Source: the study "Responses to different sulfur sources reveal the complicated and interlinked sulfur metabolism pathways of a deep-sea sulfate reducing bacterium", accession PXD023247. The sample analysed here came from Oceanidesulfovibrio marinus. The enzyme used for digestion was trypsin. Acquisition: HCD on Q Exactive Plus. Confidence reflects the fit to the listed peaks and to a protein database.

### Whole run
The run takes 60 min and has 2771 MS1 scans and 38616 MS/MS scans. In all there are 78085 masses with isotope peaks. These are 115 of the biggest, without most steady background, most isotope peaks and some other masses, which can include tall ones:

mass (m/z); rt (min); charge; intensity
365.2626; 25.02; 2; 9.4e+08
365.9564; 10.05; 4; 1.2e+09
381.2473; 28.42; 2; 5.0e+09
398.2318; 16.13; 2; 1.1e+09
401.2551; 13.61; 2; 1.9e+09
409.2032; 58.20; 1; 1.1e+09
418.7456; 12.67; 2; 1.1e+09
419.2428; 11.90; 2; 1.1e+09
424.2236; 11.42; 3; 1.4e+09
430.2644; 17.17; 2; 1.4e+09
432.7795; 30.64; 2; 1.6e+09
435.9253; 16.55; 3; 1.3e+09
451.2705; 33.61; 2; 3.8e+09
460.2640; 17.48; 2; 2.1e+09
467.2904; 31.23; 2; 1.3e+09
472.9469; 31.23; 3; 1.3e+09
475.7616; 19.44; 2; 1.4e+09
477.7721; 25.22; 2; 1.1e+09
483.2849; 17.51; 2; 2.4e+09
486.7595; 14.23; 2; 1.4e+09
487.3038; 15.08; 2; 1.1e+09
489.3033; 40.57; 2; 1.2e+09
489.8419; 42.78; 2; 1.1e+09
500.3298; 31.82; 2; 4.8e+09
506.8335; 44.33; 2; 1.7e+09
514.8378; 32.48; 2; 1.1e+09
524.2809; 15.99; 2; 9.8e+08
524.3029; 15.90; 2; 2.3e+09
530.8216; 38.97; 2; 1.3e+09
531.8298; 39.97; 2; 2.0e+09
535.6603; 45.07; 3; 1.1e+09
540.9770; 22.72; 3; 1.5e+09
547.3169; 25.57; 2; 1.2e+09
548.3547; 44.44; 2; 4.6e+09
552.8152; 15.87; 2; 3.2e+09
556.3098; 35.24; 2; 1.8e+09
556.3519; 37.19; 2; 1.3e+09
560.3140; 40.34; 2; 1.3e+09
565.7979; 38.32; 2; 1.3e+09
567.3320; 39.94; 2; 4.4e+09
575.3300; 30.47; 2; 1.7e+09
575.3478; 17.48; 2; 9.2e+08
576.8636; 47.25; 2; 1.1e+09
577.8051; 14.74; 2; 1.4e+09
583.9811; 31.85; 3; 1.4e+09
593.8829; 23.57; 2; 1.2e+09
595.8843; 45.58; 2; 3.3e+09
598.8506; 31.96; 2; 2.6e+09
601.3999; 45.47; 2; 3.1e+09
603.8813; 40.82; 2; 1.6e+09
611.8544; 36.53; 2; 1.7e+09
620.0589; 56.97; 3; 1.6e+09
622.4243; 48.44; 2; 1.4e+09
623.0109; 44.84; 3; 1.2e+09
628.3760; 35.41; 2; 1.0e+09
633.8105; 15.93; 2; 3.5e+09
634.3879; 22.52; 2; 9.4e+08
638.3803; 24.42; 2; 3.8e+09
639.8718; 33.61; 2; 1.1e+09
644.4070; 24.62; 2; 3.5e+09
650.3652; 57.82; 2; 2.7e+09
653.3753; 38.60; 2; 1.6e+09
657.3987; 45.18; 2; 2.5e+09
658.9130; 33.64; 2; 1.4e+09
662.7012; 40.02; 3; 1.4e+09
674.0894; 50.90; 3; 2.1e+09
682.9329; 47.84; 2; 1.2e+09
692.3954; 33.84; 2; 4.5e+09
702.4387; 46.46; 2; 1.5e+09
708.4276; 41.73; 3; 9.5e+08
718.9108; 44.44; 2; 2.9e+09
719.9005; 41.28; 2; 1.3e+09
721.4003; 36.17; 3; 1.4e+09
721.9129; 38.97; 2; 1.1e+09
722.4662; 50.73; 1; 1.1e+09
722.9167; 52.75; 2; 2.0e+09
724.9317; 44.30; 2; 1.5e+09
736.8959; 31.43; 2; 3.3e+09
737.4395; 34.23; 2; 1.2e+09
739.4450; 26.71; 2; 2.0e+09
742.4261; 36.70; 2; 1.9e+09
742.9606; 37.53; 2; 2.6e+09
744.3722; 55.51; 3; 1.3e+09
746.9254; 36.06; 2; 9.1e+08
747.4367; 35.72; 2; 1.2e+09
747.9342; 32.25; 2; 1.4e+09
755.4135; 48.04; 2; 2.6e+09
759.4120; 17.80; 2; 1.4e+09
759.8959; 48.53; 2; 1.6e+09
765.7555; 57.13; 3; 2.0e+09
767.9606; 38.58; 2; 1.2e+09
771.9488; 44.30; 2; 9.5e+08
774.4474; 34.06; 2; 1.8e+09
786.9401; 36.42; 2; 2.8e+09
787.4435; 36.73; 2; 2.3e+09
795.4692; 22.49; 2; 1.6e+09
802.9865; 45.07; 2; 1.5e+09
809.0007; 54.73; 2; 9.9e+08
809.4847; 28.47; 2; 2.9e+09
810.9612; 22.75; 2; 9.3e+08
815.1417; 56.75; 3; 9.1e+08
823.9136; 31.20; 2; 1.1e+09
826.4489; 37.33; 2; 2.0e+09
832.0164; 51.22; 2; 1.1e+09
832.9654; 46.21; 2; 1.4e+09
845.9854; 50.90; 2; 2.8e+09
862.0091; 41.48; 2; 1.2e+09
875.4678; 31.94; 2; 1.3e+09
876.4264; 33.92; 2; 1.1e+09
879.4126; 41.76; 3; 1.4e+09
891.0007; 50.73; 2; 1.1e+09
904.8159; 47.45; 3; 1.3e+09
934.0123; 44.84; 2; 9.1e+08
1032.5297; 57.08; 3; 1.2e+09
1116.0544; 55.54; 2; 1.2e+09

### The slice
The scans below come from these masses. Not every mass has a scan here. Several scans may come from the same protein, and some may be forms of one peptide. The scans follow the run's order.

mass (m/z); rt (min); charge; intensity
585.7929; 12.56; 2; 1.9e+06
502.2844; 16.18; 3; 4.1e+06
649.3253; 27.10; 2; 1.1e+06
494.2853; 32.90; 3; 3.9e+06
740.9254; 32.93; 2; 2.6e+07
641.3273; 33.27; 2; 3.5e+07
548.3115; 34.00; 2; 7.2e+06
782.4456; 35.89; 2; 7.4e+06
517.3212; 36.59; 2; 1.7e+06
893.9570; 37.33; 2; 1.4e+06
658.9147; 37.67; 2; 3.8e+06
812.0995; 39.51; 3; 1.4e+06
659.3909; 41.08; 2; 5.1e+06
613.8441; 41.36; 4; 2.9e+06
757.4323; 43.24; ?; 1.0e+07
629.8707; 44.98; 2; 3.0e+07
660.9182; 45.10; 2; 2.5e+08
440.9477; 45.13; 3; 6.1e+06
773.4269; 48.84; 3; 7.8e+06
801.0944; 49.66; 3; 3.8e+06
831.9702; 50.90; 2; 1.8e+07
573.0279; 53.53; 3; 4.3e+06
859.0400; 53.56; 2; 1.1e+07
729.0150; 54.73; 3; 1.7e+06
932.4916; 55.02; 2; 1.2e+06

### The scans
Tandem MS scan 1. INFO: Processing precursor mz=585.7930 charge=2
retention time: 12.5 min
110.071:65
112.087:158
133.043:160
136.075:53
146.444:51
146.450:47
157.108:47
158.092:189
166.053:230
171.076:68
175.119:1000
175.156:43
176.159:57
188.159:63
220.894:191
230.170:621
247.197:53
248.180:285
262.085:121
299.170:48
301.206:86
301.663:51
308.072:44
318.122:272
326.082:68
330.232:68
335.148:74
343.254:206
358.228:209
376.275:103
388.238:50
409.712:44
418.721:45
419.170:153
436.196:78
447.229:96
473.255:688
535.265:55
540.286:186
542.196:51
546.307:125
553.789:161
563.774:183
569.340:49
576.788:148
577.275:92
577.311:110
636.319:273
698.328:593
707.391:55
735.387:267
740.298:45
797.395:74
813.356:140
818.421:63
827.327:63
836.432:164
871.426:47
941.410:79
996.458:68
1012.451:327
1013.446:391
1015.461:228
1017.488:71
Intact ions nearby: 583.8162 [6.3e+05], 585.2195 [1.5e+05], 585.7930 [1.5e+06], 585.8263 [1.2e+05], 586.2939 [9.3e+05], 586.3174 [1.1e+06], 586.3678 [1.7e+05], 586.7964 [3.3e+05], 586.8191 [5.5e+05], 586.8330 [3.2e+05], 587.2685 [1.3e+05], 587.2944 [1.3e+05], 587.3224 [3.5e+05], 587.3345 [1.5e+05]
Interpretation: (+229.16)-QDYVTC(+57.02)R
Confidence in the match: 99%
Ion assignments:
175.119: y1
335.148: y2
436.196: y3
535.265: y4
698.328: y5
813.356: y6
358.228: b1
473.255: b2
636.319: b3
735.387: b4
836.432: b5
996.458: b6
157.108: y1-18
158.092: y1-17
318.122: y2-17
419.170: y3-17
818.421: b5-18
330.232: a1
707.391: a4
576.788: p-18(2+)
577.275: p-17(2+)
262.085: int(TC(+57.02))
112.087: immonium R-17
133.043: immonium C(cam)
136.075: immonium Y
230.170: cleaved tag

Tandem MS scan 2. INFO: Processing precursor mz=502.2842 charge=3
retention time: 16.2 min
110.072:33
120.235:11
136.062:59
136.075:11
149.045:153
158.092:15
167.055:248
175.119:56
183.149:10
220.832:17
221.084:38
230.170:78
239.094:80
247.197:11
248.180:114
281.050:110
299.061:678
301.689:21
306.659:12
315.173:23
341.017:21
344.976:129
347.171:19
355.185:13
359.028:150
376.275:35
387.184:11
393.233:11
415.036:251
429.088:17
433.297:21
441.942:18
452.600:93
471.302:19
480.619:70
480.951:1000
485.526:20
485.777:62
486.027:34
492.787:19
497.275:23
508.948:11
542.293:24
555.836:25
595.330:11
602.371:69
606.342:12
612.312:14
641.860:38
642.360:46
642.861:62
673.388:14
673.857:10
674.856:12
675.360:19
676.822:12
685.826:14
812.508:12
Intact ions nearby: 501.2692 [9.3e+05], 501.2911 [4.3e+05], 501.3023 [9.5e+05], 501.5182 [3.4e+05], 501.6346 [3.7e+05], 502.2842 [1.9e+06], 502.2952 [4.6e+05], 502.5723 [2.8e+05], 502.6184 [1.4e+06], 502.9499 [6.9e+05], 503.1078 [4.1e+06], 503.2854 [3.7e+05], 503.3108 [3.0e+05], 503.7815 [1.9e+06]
Interpretation: (+229.16)-C(+57.02)M(+15.99)RPLPEK(+229.16)
Confidence in the match: 85%
Ion assignments:
376.275: y1
602.371: y3
301.689: y3(2+)
812.508: y5
347.171: b3(2+)
387.184: b4-17(2+)
480.951: p-64(3+)
230.170: cleaved tag

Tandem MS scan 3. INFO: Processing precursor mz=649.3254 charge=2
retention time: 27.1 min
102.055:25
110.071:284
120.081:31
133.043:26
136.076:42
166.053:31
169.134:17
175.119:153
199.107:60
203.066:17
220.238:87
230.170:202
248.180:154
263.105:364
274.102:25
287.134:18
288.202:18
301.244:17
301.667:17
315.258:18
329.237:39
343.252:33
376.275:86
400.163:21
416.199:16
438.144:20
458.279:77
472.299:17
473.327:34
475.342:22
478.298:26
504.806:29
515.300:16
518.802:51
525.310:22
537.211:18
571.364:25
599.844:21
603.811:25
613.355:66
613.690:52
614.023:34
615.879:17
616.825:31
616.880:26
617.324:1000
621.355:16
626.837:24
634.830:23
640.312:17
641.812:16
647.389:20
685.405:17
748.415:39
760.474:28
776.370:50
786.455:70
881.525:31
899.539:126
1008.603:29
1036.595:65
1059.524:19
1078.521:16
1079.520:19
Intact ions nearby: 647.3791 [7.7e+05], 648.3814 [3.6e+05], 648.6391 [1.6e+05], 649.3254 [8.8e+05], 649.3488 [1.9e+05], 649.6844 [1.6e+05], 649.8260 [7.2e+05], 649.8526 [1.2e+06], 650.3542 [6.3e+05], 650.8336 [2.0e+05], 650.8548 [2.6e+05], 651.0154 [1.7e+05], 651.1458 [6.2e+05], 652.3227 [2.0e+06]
Interpretation: (+229.16)-LDGGM(+15.99)FGAER
Confidence in the match: 90%
Ion assignments:
175.119: y1
343.252: b1
458.279: b2
515.300: b3
287.134: y2-17
776.370: y8-64
1059.524: b9-64
315.258: a1
617.324: p-64(2+)
640.312: p-18(2+)
102.055: immonium E
120.081: immonium F
230.170: cleaved tag

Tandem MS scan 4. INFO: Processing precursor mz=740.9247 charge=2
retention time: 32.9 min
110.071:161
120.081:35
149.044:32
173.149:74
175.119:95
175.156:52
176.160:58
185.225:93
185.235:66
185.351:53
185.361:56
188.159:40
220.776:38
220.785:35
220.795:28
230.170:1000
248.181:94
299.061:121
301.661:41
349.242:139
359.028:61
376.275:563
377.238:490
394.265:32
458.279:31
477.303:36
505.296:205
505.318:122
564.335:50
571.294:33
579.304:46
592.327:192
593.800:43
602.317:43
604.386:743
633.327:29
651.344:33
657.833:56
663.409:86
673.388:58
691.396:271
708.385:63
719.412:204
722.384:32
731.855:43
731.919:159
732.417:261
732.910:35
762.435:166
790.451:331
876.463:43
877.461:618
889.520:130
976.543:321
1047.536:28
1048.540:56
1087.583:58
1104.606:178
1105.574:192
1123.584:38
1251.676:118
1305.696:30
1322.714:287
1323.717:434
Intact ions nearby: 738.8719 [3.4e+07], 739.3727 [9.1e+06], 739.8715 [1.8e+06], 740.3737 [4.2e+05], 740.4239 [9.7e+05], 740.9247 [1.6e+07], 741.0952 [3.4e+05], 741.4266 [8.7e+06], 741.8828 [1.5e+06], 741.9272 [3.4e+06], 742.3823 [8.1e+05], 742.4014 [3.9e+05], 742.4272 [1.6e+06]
Interpretation: (+229.16)-FQSVADVEK(+229.16)
Confidence in the match: 99%
Ion assignments:
376.275: y1
505.318: y2
604.386: y3
719.412: y4
790.451: y5
889.520: y6
1104.606: y8
377.238: b1
505.296: b2
592.327: b3
691.396: b4
762.435: b5
877.461: b6
1105.574: b8
673.388: b4-18
349.242: a1
477.303: a2
564.335: a3
731.919: p-18(2+)
120.081: immonium F
230.170: cleaved tag
732.417: p-18(2+)+i

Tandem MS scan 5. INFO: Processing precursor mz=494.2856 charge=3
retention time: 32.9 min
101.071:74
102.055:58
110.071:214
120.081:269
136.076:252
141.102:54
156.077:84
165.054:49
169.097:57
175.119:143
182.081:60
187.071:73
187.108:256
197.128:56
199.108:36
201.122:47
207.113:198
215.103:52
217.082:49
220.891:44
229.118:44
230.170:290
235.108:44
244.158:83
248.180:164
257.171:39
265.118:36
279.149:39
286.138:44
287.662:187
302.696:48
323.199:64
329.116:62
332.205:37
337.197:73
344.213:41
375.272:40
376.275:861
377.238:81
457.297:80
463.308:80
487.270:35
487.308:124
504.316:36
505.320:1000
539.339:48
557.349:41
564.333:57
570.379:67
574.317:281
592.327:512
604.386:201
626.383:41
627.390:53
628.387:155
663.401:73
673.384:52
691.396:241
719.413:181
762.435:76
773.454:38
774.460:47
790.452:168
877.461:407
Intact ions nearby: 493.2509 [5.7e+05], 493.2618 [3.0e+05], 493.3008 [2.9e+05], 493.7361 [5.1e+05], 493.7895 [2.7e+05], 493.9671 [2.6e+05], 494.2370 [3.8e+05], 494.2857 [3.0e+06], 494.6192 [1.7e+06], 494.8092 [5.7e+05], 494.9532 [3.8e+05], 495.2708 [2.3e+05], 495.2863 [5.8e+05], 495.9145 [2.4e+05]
Same neutral mass as scan 4, at another charge and at about the same time. The peaks in common include that scan's b4, b5, b6, y1, y2, y3, y4 and y5.
Interpretation: (+229.16)-FQSVADVEK(+229.16)
Confidence in the match: 99%
Ion assignments:
376.275: y1
505.320: y2
604.386: y3
302.696: y3(2+)
719.413: y4
790.452: y5
377.238: b1
592.327: b3
691.396: b4
762.435: b5
877.461: b6
487.308: y2-18
244.158: y2-18(2+)
574.317: b3-18
673.384: b4-18
564.333: a3
663.401: a4
169.097: int(SV-18)
187.071: int(AD)
187.108: int(SV)
201.122: int(VE-28)
215.103: int(DV)
229.118: int(VE)
286.138: int(VAD)
101.071: immonium Q
102.055: immonium E
120.081: immonium F
230.170: cleaved tag

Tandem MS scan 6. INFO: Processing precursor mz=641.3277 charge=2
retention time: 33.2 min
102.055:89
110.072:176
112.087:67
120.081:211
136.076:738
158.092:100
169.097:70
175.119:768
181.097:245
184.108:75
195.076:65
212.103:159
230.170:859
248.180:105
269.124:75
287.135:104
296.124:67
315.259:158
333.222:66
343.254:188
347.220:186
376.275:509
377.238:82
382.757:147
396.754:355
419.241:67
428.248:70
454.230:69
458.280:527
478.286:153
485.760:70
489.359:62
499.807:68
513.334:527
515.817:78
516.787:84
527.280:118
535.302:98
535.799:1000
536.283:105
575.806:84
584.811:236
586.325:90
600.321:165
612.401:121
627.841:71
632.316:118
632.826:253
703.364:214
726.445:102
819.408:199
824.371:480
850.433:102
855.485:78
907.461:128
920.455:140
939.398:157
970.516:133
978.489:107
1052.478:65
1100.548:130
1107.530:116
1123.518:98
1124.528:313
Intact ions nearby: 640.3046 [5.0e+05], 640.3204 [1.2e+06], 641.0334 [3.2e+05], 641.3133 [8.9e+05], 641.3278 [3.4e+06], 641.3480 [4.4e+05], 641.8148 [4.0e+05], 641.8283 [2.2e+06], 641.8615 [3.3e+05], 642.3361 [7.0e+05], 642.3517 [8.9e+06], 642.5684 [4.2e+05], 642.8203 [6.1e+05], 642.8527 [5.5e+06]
Against scan 3, this peptide measures about 16.00 Da lighter. The peaks in common include that scan's b1, b2 and y1.
Interpretation: (+229.16)-LDGGMFGAER
Confidence in the match: 99%
Ion assignments:
175.119: y1
824.371: y8
939.398: y9
343.254: b1
458.280: b2
703.364: b5
850.433: b6
907.461: b7
978.489: b8
1107.530: b9
158.092: y1-17
287.135: y2-17
315.259: a1
632.316: p-18(2+)
102.055: immonium E
112.087: immonium R-17
120.081: immonium F
230.170: cleaved tag

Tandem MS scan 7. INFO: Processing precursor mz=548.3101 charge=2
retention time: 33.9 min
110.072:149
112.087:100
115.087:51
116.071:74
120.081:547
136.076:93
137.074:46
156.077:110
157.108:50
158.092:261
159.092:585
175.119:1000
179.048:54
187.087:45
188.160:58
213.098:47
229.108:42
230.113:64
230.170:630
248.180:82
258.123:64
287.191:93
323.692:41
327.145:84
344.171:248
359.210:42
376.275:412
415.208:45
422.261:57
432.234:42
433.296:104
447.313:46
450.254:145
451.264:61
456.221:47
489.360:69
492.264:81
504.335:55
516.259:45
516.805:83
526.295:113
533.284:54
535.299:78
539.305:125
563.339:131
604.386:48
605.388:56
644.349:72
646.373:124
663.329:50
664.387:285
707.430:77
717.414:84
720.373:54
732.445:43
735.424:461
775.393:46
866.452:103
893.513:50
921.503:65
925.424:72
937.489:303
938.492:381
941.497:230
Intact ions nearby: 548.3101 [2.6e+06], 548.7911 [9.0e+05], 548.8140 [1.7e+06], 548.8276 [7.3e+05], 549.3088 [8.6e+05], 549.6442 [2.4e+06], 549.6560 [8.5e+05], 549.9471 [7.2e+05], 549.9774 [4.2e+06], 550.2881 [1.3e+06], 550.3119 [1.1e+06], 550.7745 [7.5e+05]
Interpretation: (+229.16)-GYLTAWR
Confidence in the match: 99%
Ion assignments:
175.119: y1
432.234: y3
533.284: y4
646.373: y5
287.191: b1
450.254: b2
563.339: b3
664.387: b4
735.424: b5
921.503: b6
157.108: y1-18
158.092: y1-17
344.171: y2-17
415.208: y3-17
516.259: y4-17
717.414: b5-18
422.261: a2
707.430: a5
893.513: a6
539.305: p-18(2+)
258.123: int(AW)
112.087: immonium R-17
136.076: immonium Y
159.092: immonium W
230.170: cleaved tag

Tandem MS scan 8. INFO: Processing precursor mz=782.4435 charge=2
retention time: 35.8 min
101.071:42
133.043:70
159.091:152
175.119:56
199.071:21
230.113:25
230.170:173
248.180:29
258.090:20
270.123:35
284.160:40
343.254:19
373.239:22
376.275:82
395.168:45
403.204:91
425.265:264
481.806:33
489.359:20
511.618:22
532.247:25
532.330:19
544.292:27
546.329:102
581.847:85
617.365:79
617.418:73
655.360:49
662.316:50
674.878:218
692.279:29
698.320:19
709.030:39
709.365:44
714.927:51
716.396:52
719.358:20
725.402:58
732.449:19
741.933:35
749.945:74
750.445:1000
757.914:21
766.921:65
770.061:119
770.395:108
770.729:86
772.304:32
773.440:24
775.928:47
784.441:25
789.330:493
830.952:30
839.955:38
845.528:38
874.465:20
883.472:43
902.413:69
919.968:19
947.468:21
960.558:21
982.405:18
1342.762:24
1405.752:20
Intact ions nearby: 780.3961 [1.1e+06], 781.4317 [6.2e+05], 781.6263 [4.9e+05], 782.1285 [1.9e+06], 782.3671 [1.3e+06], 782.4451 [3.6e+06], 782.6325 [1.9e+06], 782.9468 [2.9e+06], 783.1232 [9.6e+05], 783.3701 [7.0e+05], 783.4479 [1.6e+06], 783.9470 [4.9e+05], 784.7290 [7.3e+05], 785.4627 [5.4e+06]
Interpretation: (+229.16)-M(+15.99)NIDIDQLK(+229.16)
Confidence in the match: 90%
Ion assignments:
376.275: y1
489.359: y2
617.418: y3
732.449: y4
845.528: y5
960.558: y6
719.358: b4
947.468: b6
655.360: b4-64
883.472: b6-64
750.445: p-64(2+)
773.440: p-18(2+)
101.071: immonium Q
230.170: cleaved tag

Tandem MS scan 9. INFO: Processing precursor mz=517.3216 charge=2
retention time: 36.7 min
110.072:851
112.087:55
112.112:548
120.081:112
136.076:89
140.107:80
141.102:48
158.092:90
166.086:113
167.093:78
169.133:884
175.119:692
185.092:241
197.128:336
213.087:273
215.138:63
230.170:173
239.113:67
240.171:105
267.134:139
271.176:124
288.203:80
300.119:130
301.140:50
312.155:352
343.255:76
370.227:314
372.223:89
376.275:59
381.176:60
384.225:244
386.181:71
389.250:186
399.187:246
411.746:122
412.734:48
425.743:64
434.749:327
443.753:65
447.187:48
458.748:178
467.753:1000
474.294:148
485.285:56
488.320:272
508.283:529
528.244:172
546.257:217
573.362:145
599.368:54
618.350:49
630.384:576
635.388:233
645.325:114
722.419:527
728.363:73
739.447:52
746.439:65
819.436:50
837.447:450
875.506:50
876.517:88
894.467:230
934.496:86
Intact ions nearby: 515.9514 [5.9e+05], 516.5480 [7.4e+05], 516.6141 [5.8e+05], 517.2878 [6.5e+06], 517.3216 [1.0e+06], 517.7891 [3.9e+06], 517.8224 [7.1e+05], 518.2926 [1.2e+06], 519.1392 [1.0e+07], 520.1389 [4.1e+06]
Interpretation: (+229.16)-QGLAFLR
Confidence in the match: 45%
Ion assignments:
175.119: y1
288.203: y2
599.368: b4
746.439: b5
158.092: y1-17
271.176: y2-17
112.087: immonium R-17
120.081: immonium F
230.170: cleaved tag

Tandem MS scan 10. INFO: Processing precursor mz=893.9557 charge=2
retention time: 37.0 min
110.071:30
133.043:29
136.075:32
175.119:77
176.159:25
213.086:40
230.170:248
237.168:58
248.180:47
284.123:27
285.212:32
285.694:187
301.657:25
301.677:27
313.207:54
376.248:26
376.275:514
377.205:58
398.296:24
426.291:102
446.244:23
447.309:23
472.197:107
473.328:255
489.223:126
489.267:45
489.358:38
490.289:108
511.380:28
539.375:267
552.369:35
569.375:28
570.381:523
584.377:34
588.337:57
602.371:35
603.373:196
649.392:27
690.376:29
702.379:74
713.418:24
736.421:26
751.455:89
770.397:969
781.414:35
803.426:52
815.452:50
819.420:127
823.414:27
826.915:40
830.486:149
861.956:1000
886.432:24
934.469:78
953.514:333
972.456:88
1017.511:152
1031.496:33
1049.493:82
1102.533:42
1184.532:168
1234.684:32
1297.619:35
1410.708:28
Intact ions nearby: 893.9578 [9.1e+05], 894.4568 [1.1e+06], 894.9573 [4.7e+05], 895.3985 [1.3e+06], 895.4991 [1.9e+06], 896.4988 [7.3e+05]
Interpretation: (+229.16)-M(+15.99)LLPDSDPALPGC(+57.02)R
Confidence in the match: 99%
Ion assignments:
175.119: y1
489.223: y4
770.397: y7
972.456: y9
1184.532: y11
1297.619: y12
1410.708: y13
377.205: b1
490.289: b2
603.373: b3
815.452: b5
1017.511: b7
472.197: y4-17
426.291: b2-64
539.375: b3-64
751.455: b5-64
953.514: b7-64
1234.684: b10-64
861.956: p-64(2+)
284.123: int(DPA)
133.043: immonium C(cam)
230.170: cleaved tag

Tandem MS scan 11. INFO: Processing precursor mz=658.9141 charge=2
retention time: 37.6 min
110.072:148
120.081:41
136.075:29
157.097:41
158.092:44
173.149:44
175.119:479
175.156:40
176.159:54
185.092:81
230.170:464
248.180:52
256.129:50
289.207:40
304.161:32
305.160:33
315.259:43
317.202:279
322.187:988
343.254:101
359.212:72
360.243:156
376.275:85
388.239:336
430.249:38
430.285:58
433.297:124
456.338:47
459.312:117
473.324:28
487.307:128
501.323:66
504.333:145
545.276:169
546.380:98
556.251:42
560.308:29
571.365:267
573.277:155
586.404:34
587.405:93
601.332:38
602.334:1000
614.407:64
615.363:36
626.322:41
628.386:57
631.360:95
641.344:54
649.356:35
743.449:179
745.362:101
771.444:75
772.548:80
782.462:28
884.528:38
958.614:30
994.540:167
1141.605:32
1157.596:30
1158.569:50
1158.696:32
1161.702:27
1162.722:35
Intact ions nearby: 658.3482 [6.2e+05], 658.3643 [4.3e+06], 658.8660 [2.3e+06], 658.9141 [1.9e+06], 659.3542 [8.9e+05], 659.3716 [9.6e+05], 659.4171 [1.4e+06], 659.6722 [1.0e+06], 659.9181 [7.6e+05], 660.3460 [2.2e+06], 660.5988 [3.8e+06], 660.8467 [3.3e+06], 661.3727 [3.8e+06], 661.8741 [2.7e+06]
Interpretation: (+229.16)-EADLIIGK(+229.16)
Confidence in the match: 90%
Ion assignments:
376.275: y1
433.297: y2
546.380: y3
772.548: y5
958.614: y7
359.212: b1
430.249: b2
545.276: b3
771.444: b5
884.528: b6
743.449: a5
230.170: cleaved tag

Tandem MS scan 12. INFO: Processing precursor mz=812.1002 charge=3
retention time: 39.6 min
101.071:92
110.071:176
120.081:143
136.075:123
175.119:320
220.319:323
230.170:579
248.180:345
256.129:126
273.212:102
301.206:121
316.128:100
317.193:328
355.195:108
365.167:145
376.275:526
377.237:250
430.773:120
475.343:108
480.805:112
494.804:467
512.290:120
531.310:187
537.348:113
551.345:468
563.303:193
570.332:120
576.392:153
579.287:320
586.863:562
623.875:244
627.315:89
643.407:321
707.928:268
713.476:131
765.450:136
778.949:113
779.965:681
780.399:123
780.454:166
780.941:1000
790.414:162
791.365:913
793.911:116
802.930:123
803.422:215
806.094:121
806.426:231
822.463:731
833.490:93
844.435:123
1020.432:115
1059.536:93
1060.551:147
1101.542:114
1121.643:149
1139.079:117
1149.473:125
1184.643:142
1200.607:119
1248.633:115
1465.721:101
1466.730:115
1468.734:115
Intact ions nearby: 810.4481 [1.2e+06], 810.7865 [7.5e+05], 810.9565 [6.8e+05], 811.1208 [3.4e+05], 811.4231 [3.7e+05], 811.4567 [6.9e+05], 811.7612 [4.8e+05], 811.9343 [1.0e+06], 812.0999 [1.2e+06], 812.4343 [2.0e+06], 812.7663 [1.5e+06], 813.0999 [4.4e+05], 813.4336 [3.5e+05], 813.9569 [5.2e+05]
Interpretation: (+229.16)-K(+229.16)C(+57.02)LQLALENDPDFDAAR
Confidence in the match: 99%
Ion assignments:
175.119: y1
317.193: y3
579.287: y5
791.365: y7
1020.432: y9
1149.473: y10
430.773: b3(2+)
494.804: b4(2+)
551.345: b5(2+)
586.863: b6(2+)
643.407: b7(2+)
707.928: b8(2+)
822.463: b10(2+)
806.094: p-18(3+)
806.426: p-17(3+)
101.071: immonium Q
120.081: immonium F
230.170: cleaved tag

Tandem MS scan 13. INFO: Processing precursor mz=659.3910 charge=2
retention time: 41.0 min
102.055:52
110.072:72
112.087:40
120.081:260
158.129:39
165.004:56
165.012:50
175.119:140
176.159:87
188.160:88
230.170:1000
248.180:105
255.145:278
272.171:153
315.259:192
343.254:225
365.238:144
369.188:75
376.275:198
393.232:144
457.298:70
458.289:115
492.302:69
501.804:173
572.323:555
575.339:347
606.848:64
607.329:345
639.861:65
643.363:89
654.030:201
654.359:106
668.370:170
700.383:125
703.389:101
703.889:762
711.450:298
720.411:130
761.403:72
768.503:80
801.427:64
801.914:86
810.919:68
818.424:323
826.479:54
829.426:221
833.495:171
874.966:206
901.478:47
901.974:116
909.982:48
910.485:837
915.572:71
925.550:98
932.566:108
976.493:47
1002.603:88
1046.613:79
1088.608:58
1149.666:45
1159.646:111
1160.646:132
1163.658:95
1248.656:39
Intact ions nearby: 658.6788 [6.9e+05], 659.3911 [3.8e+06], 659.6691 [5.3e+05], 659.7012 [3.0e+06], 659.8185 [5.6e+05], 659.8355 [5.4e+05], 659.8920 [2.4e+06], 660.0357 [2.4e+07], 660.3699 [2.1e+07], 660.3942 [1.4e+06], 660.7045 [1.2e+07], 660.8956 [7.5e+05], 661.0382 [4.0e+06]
Interpretation: (+229.16)-YVDLIVNPR
Confidence in the match: 99%
Ion assignments:
175.119: y1
272.171: y2
711.450: y6
826.479: y7
925.550: y8
393.232: b1
492.302: b2
607.329: b3
720.411: b4
833.495: b5
932.566: b6
1046.613: b7
255.145: y2-17
369.188: y3-17
365.238: a1
112.087: immonium R-17
230.170: cleaved tag

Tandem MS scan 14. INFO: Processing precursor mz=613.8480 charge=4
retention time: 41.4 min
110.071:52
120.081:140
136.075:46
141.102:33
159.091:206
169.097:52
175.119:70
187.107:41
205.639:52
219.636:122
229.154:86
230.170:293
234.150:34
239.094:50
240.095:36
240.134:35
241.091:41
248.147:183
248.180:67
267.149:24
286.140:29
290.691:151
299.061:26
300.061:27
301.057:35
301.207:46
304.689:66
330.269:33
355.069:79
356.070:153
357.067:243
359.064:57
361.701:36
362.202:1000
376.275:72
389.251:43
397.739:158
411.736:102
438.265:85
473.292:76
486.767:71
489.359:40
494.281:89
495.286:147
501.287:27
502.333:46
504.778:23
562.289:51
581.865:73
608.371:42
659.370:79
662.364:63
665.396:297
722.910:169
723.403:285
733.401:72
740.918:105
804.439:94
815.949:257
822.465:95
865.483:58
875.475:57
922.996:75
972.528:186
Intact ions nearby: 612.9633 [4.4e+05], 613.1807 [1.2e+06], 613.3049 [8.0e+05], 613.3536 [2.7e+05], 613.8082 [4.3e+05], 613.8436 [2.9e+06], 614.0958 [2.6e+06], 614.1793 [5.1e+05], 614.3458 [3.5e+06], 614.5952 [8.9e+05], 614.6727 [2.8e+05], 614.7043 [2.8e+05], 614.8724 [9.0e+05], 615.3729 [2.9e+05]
Interpretation: (+229.16)-AHGLDVWDK(+229.16)PAAAC(+57.02)LLTR
Confidence in the match: 90%
Ion assignments:
175.119: y1
389.251: y3
502.333: y4
662.364: y5
733.401: y6
804.439: y7
875.475: y8
972.528: y9
486.767: y9(2+)
665.396: y10(2+)
722.910: y11(2+)
815.949: y12(2+)
865.483: y13(2+)
922.996: y14(2+)
301.207: b1
438.265: b2
219.636: b2(2+)
495.286: b3
248.147: b3(2+)
608.371: b4
304.689: b4(2+)
723.403: b5
362.202: b5(2+)
822.465: b6
411.736: b6(2+)
504.778: b7(2+)
562.289: b8(2+)
740.918: b9(2+)
494.281: b9(3+)
141.102: int(PA-28)
169.097: int(PA)
240.134: int(PAA)
286.140: int(GLD)
473.292: int(DK(+229.16))
659.370: int(WDK(+229.16))
110.071: immonium H
159.091: immonium W
230.170: cleaved tag

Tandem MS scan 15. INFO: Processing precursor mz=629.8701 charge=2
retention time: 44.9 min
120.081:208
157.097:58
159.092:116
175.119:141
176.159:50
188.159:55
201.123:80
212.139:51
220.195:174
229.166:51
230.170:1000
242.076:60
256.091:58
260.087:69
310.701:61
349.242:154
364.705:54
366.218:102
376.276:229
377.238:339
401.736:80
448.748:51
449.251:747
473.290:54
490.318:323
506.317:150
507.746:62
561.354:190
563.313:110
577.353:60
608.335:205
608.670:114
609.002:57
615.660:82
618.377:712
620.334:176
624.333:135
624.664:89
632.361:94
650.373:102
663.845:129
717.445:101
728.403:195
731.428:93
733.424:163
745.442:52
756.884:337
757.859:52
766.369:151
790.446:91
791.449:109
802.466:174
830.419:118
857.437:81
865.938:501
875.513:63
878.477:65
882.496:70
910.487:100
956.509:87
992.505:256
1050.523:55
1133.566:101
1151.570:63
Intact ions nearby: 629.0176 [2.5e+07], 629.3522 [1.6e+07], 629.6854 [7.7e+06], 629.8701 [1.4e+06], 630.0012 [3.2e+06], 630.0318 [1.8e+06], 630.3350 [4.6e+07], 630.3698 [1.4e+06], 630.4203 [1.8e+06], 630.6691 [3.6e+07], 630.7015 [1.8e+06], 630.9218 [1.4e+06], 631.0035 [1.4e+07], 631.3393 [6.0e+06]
Interpretation: (+229.16)-FSLPAPLER
Confidence in the match: 90%
Ion assignments:
175.119: y1
882.496: y8
377.238: b1
577.353: b3
745.442: b5
349.242: a1
717.445: a5
120.081: immonium F
230.170: cleaved tag

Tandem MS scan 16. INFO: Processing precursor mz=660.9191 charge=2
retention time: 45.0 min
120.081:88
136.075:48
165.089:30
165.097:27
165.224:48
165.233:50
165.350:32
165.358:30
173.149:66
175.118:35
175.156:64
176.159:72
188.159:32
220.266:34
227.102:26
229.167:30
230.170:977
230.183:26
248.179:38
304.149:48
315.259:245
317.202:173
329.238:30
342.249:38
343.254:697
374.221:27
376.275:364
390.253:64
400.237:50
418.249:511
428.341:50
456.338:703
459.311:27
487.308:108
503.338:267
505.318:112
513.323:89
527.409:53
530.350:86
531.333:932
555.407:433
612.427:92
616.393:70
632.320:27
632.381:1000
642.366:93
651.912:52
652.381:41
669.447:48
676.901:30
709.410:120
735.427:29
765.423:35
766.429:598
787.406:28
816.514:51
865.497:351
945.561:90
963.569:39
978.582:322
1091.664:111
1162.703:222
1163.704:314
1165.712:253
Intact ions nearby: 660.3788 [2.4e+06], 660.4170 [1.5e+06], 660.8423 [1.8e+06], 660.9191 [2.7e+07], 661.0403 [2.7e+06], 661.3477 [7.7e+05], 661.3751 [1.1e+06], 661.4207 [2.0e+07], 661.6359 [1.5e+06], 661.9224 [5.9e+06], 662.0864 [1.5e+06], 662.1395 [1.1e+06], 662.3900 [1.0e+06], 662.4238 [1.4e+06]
Interpretation: (+229.16)-LLVGGFEK(+229.16)
Confidence in the match: 99%
Ion assignments:
376.275: y1
505.318: y2
652.381: y3
709.410: y4
766.429: y5
865.497: y6
978.582: y7
343.254: b1
456.338: b2
555.407: b3
612.427: b4
669.447: b5
816.514: b6
945.561: b7
487.308: y2-18
315.259: a1
428.341: a2
527.409: a3
651.912: p-18(2+)
120.081: immonium F
230.170: cleaved tag

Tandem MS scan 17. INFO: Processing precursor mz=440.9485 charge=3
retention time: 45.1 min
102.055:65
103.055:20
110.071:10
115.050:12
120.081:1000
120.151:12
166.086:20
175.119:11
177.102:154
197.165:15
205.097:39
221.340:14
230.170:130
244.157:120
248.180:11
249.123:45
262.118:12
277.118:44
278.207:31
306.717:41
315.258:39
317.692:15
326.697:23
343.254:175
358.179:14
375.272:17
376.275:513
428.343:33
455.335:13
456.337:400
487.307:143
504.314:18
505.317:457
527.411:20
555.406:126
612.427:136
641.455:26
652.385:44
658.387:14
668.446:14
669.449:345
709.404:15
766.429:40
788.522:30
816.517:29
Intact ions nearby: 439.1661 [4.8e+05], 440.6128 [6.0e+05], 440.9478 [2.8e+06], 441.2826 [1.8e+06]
Same neutral mass as scan 16, at another charge and at about the same time. Shared peaks include scan 16's b4, b5, b6, y1, y2, y3, y4 and y5.
Interpretation: (+229.16)-LLVGGFEK(+229.16)
Confidence in the match: 99%
Ion assignments:
376.275: y1
505.317: y2
652.385: y3
326.697: y3(2+)
709.404: y4
766.429: y5
343.254: b1
456.337: b2
555.406: b3
612.427: b4
669.449: b5
816.517: b6
487.307: y2-18
244.157: y2-18(2+)
317.692: y3-18(2+)
315.258: a1
428.343: a2
527.411: a3
641.455: a5
788.522: a6
115.050: int(GG)
177.102: int(GF-28)
205.097: int(GF)
249.123: int(FE-28)
262.118: int(GGF)
277.118: int(FE)
102.055: immonium E
120.081: immonium F
230.170: cleaved tag

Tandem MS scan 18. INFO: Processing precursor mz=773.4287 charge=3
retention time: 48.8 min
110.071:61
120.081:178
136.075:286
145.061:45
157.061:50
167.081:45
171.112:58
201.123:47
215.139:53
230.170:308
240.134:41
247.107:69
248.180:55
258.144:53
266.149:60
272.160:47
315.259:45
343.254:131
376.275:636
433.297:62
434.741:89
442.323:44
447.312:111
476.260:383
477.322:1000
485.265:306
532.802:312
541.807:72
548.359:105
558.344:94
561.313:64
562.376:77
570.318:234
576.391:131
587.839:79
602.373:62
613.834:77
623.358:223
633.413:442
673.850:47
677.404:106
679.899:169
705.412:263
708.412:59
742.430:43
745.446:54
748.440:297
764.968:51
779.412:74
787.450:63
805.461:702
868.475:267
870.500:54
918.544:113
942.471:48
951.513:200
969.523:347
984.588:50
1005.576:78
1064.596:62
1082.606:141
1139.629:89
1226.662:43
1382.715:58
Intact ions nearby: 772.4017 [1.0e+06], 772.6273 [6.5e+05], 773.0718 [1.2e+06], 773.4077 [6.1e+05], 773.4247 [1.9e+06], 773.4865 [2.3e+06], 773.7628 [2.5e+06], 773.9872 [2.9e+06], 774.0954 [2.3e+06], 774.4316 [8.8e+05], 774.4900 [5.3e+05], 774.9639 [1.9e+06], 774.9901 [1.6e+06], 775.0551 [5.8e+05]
Interpretation: (+229.16)-LAGSFYTLGSSSLGDGVTK(+229.16)
Confidence in the match: 99%
Ion assignments:
376.275: y1
477.322: y2
576.391: y3
633.413: y4
748.440: y5
805.461: y6
918.544: y7
1005.576: y8
343.254: b1
558.344: b4
705.412: b5
868.475: b6
969.523: b7
1082.606: b8
1139.629: b9
1226.662: b10
787.450: y6-18
951.513: b7-18
1064.596: b8-18
1382.715: b12-18
315.259: a1
145.061: int(GS)
171.112: int(LG)
201.123: int(SL)
215.139: int(TL)
240.134: int(LGS-18)
258.144: int(LGS)
272.160: int(TLG)
120.081: immonium F
136.075: immonium Y
230.170: cleaved tag

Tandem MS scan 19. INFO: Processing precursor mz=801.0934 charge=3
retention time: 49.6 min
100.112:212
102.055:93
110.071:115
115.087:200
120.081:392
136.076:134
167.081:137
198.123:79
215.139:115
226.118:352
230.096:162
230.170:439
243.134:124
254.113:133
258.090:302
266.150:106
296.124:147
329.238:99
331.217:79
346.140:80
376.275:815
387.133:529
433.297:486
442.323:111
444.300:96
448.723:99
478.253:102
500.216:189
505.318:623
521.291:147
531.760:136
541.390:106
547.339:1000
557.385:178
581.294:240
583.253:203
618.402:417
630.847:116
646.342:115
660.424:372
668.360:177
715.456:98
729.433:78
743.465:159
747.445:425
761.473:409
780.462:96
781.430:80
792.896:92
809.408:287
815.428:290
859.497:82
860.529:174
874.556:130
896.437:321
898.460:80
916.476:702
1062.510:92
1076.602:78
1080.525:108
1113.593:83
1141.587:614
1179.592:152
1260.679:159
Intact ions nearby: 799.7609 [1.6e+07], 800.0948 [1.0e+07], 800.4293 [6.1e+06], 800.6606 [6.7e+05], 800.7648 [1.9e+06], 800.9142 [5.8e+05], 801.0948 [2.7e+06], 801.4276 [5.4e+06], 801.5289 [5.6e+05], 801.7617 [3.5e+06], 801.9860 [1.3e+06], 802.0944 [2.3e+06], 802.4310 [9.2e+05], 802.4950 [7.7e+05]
Interpretation: (+229.16)-YQFFTPQPC(+57.02)ELTINGK(+229.16)
Confidence in the match: 99%
Ion assignments:
376.275: y1
433.297: y2
547.339: y3
660.424: y4
761.473: y5
874.556: y6
1260.679: y9
630.847: y9(2+)
521.291: b2
668.360: b3
815.428: b4
916.476: b5
1141.587: b7
743.465: y5-18
898.460: b5-18
1113.593: a7
198.123: int(PQ-28)
215.139: int(LT)
226.118: int(PQ)
230.096: int(PC(+57.02)-28)
243.134: int(EL)
258.090: int(PC(+57.02))
387.133: int(PC(+57.02)E)
500.216: int(PC(+57.02)EL)
102.055: immonium E
120.081: immonium F
136.076: immonium Y
230.170: cleaved tag

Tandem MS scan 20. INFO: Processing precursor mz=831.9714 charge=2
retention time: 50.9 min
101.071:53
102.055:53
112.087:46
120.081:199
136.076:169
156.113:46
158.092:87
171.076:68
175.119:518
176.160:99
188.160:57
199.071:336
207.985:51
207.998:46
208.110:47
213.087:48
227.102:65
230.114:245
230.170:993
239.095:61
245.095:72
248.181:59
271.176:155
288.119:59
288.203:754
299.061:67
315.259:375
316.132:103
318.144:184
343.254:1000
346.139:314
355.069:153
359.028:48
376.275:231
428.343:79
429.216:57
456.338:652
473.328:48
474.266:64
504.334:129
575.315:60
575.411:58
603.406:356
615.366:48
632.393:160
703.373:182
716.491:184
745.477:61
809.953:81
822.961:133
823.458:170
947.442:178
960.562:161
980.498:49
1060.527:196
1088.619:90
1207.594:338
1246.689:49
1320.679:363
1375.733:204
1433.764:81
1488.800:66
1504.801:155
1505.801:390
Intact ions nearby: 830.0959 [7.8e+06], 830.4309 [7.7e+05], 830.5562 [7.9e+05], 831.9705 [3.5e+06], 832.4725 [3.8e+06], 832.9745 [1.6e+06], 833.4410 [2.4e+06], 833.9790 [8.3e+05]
Interpretation: (+229.16)-LLFLDEQTGELR
Confidence in the match: 99%
Ion assignments:
175.119: y1
288.203: y2
474.266: y4
575.315: y5
703.373: y6
947.442: y8
1060.527: y9
1207.594: y10
1320.679: y11
343.254: b1
456.338: b2
603.406: b3
716.491: b4
960.562: b6
1088.619: b7
1246.689: b9
1375.733: b10
158.092: y1-17
271.176: y2-17
315.259: a1
428.343: a2
575.411: a3
822.961: p-18(2+)
823.458: p-17(2+)
230.114: int(QT)
288.119: int(TGE)
101.071: immonium Q
102.055: immonium E
112.087: immonium R-17
120.081: immonium F
230.170: cleaved tag

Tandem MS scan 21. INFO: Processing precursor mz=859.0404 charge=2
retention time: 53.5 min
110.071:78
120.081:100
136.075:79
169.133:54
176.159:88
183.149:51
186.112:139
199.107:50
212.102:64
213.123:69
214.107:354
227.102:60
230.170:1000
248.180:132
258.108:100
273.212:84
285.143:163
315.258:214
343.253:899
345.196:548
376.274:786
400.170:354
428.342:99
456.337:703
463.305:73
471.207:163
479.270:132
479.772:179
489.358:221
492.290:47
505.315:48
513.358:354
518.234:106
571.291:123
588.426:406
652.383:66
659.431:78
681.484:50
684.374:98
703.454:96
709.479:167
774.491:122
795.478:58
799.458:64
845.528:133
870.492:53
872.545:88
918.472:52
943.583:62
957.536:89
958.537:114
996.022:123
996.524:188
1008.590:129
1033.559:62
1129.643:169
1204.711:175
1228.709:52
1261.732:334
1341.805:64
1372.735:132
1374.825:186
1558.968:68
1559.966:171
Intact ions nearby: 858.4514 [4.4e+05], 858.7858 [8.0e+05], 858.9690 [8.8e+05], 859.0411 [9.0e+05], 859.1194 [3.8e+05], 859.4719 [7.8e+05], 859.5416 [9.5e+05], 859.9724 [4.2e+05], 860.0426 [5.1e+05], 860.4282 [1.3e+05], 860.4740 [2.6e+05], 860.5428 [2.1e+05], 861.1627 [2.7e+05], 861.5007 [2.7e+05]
Interpretation: (+229.16)-LIGPVYAADVLK(+229.16)
Confidence in the match: 99%
Ion assignments:
376.274: y1
489.358: y2
588.426: y3
703.454: y4
774.491: y5
845.528: y6
1008.590: y7
1204.711: y9
1261.732: y10
1374.825: y11
343.253: b1
456.337: b2
513.358: b3
709.479: b5
872.545: b6
943.583: b7
1129.643: b9
1228.709: b10
1341.805: b11
315.258: a1
428.342: a2
681.484: a5
258.108: int(AAD)
136.075: immonium Y
230.170: cleaved tag
Probable co-eluting peptide: (+229.16)-DPEIYAFFEK(+229.16) (2+), giving y2 505.315, b3 571.291, y3 652.383, b4 684.374, y4 799.458, y5 870.492, b6 918.472, y6 1033.559, y9 1372.735

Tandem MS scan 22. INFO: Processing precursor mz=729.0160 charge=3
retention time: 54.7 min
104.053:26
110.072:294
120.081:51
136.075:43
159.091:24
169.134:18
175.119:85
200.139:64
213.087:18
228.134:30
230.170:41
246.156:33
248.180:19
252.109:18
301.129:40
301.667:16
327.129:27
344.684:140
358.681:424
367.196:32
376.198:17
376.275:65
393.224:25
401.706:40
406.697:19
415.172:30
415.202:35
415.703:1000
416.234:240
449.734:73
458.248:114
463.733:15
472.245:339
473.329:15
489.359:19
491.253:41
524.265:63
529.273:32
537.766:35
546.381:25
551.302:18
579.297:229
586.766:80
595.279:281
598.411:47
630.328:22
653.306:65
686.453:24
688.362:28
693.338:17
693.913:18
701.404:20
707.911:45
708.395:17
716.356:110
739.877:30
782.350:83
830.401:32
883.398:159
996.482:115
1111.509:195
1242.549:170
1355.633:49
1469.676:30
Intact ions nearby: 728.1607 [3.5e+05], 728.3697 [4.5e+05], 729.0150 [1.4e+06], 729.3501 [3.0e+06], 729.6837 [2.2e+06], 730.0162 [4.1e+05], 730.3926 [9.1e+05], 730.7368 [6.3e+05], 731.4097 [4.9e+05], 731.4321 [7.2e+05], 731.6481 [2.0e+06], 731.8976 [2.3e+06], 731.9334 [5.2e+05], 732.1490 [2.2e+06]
Interpretation: (+229.16)-ADYHNLMDLTEEMFAR
Confidence in the match: 99%
Ion assignments:
175.119: y1
246.156: y2
393.224: y3
524.265: y4
653.306: y5
782.350: y6
883.398: y7
996.482: y8
1111.509: y9
1242.549: y10
1355.633: y11
1469.676: y12
416.234: b2
579.297: b3
716.356: b4
358.681: b4(2+)
830.401: b5
415.703: b5(2+)
472.245: b6(2+)
537.766: b7(2+)
595.279: b8(2+)
376.198: y3-17
406.697: b5-18(2+)
463.733: b6-17(2+)
586.766: b8-17(2+)
693.338: b10-18(2+)
551.302: a3
688.362: a4
200.139: int(NL-28)
228.134: int(NL)
252.109: int(HN)
301.129: int(YH)
415.172: int(YHN)
104.053: immonium M
110.072: immonium H
120.081: immonium F
136.075: immonium Y
230.170: cleaved tag

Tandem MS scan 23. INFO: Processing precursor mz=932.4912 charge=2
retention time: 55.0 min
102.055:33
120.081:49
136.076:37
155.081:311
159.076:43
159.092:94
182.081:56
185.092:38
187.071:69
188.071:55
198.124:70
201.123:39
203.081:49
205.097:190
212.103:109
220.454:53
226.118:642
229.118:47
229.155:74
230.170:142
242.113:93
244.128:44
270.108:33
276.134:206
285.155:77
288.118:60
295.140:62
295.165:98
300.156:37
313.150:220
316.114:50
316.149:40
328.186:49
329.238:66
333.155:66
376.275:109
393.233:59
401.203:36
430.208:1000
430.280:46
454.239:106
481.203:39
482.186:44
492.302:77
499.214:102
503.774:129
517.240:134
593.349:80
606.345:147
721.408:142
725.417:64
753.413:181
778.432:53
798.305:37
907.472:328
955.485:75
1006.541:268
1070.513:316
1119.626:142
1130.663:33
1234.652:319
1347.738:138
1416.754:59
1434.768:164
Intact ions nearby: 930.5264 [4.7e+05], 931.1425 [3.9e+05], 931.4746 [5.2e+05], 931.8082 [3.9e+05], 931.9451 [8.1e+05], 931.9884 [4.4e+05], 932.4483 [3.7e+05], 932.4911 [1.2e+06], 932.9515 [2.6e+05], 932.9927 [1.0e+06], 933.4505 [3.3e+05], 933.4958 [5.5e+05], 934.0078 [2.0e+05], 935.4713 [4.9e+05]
Interpretation: (+229.16)-VTYQGEVIDLSPGAW
Confidence in the match: 99%
Ion assignments:
205.097: y1
276.134: y2
333.155: y3
430.208: y4
517.240: y5
329.238: b1
593.349: b3
721.408: b4
778.432: b5
907.472: b6
1006.541: b7
1119.626: b8
1234.652: b9
1347.738: b10
1434.768: b11
1416.754: b11-18
155.081: int(PG)
159.076: int(GE-28)
185.092: int(SP)
187.071: int(GE)
201.123: int(LS)
226.118: int(PGA)
229.118: int(EV)
242.113: int(SPG)
313.150: int(SPGA)
316.149: int(DLS)
328.186: int(VID)
102.055: immonium E
136.076: immonium Y
159.092: immonium W
230.170: cleaved tag

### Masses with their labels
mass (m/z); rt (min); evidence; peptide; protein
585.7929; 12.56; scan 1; (+229.16)-QDYVTC(+57.02)R; Tetratricopeptide repeat protein (A0A6P1ZDE5)
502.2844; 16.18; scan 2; (+229.16)-C(+57.02)M(+15.99)RPLPEK(+229.16); lysS
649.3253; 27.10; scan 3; (+229.16)-LDGGM(+15.99)FGAER; GAF domain-containing protein (A0ABX6NAY6)
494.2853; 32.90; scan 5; (+229.16)-FQSVADVEK(+229.16); DUF89 family protein (A0A6P1ZHA8)
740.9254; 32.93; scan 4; (+229.16)-FQSVADVEK(+229.16); DUF89 family protein (A0A6P1ZHA8)
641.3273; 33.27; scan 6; (+229.16)-LDGGMFGAER; GAF domain-containing protein (A0ABX6NAY6)
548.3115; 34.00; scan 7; (+229.16)-GYLTAWR; DUF89 family protein (A0A6P1ZHA8)
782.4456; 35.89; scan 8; (+229.16)-M(+15.99)NIDIDQLK(+229.16); GAF domain-containing protein (A0ABX6NAY6)
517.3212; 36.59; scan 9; (+229.16)-QGLAFLR (only a guess); Uncharacterized protein (A0ABX6NIK7), if the peptide is right
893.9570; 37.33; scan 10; (+229.16)-M(+15.99)LLPDSDPALPGC(+57.02)R; GAF domain-containing protein (A0ABX6NAY6)
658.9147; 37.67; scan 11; (+229.16)-EADLIIGK(+229.16); DUF89 family protein (A0A6P1ZHA8)
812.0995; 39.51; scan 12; (+229.16)-K(+229.16)C(+57.02)LQLALENDPDFDAAR; Tetratricopeptide repeat protein (A0A6P1ZDE5)
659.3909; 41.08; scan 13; (+229.16)-YVDLIVNPR; lysS
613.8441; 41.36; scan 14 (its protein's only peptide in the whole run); (+229.16)-AHGLDVWDK(+229.16)PAAAC(+57.02)LLTR; larE (rests on one peptide)
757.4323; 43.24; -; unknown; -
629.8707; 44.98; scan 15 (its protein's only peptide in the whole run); (+229.16)-FSLPAPLER; Glycoside hydrolase family 15 protein (A0A6P1ZJR6) (rests on one peptide)
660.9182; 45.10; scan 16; (+229.16)-LLVGGFEK(+229.16); lysS
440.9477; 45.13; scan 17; (+229.16)-LLVGGFEK(+229.16); lysS
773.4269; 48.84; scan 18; (+229.16)-LAGSFYTLGSSSLGDGVTK(+229.16); Tetratricopeptide repeat protein (A0A6P1ZDE5)
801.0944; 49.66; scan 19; (+229.16)-YQFFTPQPC(+57.02)ELTINGK(+229.16); Tetratricopeptide repeat protein (A0A6P1ZDE5)
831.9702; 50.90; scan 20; (+229.16)-LLFLDEQTGELR; Uncharacterized protein (A0ABX6NIK7)
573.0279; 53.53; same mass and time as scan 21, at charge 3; (+229.16)-LIGPVYAADVLK(+229.16); Uncharacterized protein (A0ABX6NIK7)
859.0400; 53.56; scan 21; (+229.16)-LIGPVYAADVLK(+229.16); Uncharacterized protein (A0ABX6NIK7)
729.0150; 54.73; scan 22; (+229.16)-ADYHNLMDLTEEMFAR; lysS
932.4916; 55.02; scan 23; (+229.16)-VTYQGEVIDLSPGAW; lysS

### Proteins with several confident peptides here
- Scans 1, 12, 18 and 19: 4 peptides of Tetratricopeptide repeat protein (DQK91_19970, A0A6P1ZDE5). These scans cover residues 4-22, 196-219 and 242-257 of its 342 residues.
- Scans 2, 13, 16, 17, 22 and 23: 5 peptides of Lysine--tRNA ligase (lysS, A0ABX6NL36). These scans cover residues 145-152, 167-175, 243-250, 281-296 and 307-321 of its 503 residues.
- Scans 3, 6, 8 and 10: 3 peptides of GAF domain-containing protein (E8L03_01910, A0ABX6NAY6). These scans cover residues 1-9, 201-214 and 378-387 of its 432 residues.
- Scans 4, 5, 7 and 11: 3 peptides of DUF89 family protein (DQK91_10205, A0A6P1ZHA8). These scans cover residues 85-91, 359-366 and 507-515 of its 585 residues.
- Scans 20 and 21: 2 peptides of Uncharacterized protein (E8L03_16735, A0ABX6NIK7). These scans cover residues 194-205 and 464-475 of its 488 residues. Scan 9 may belong here too.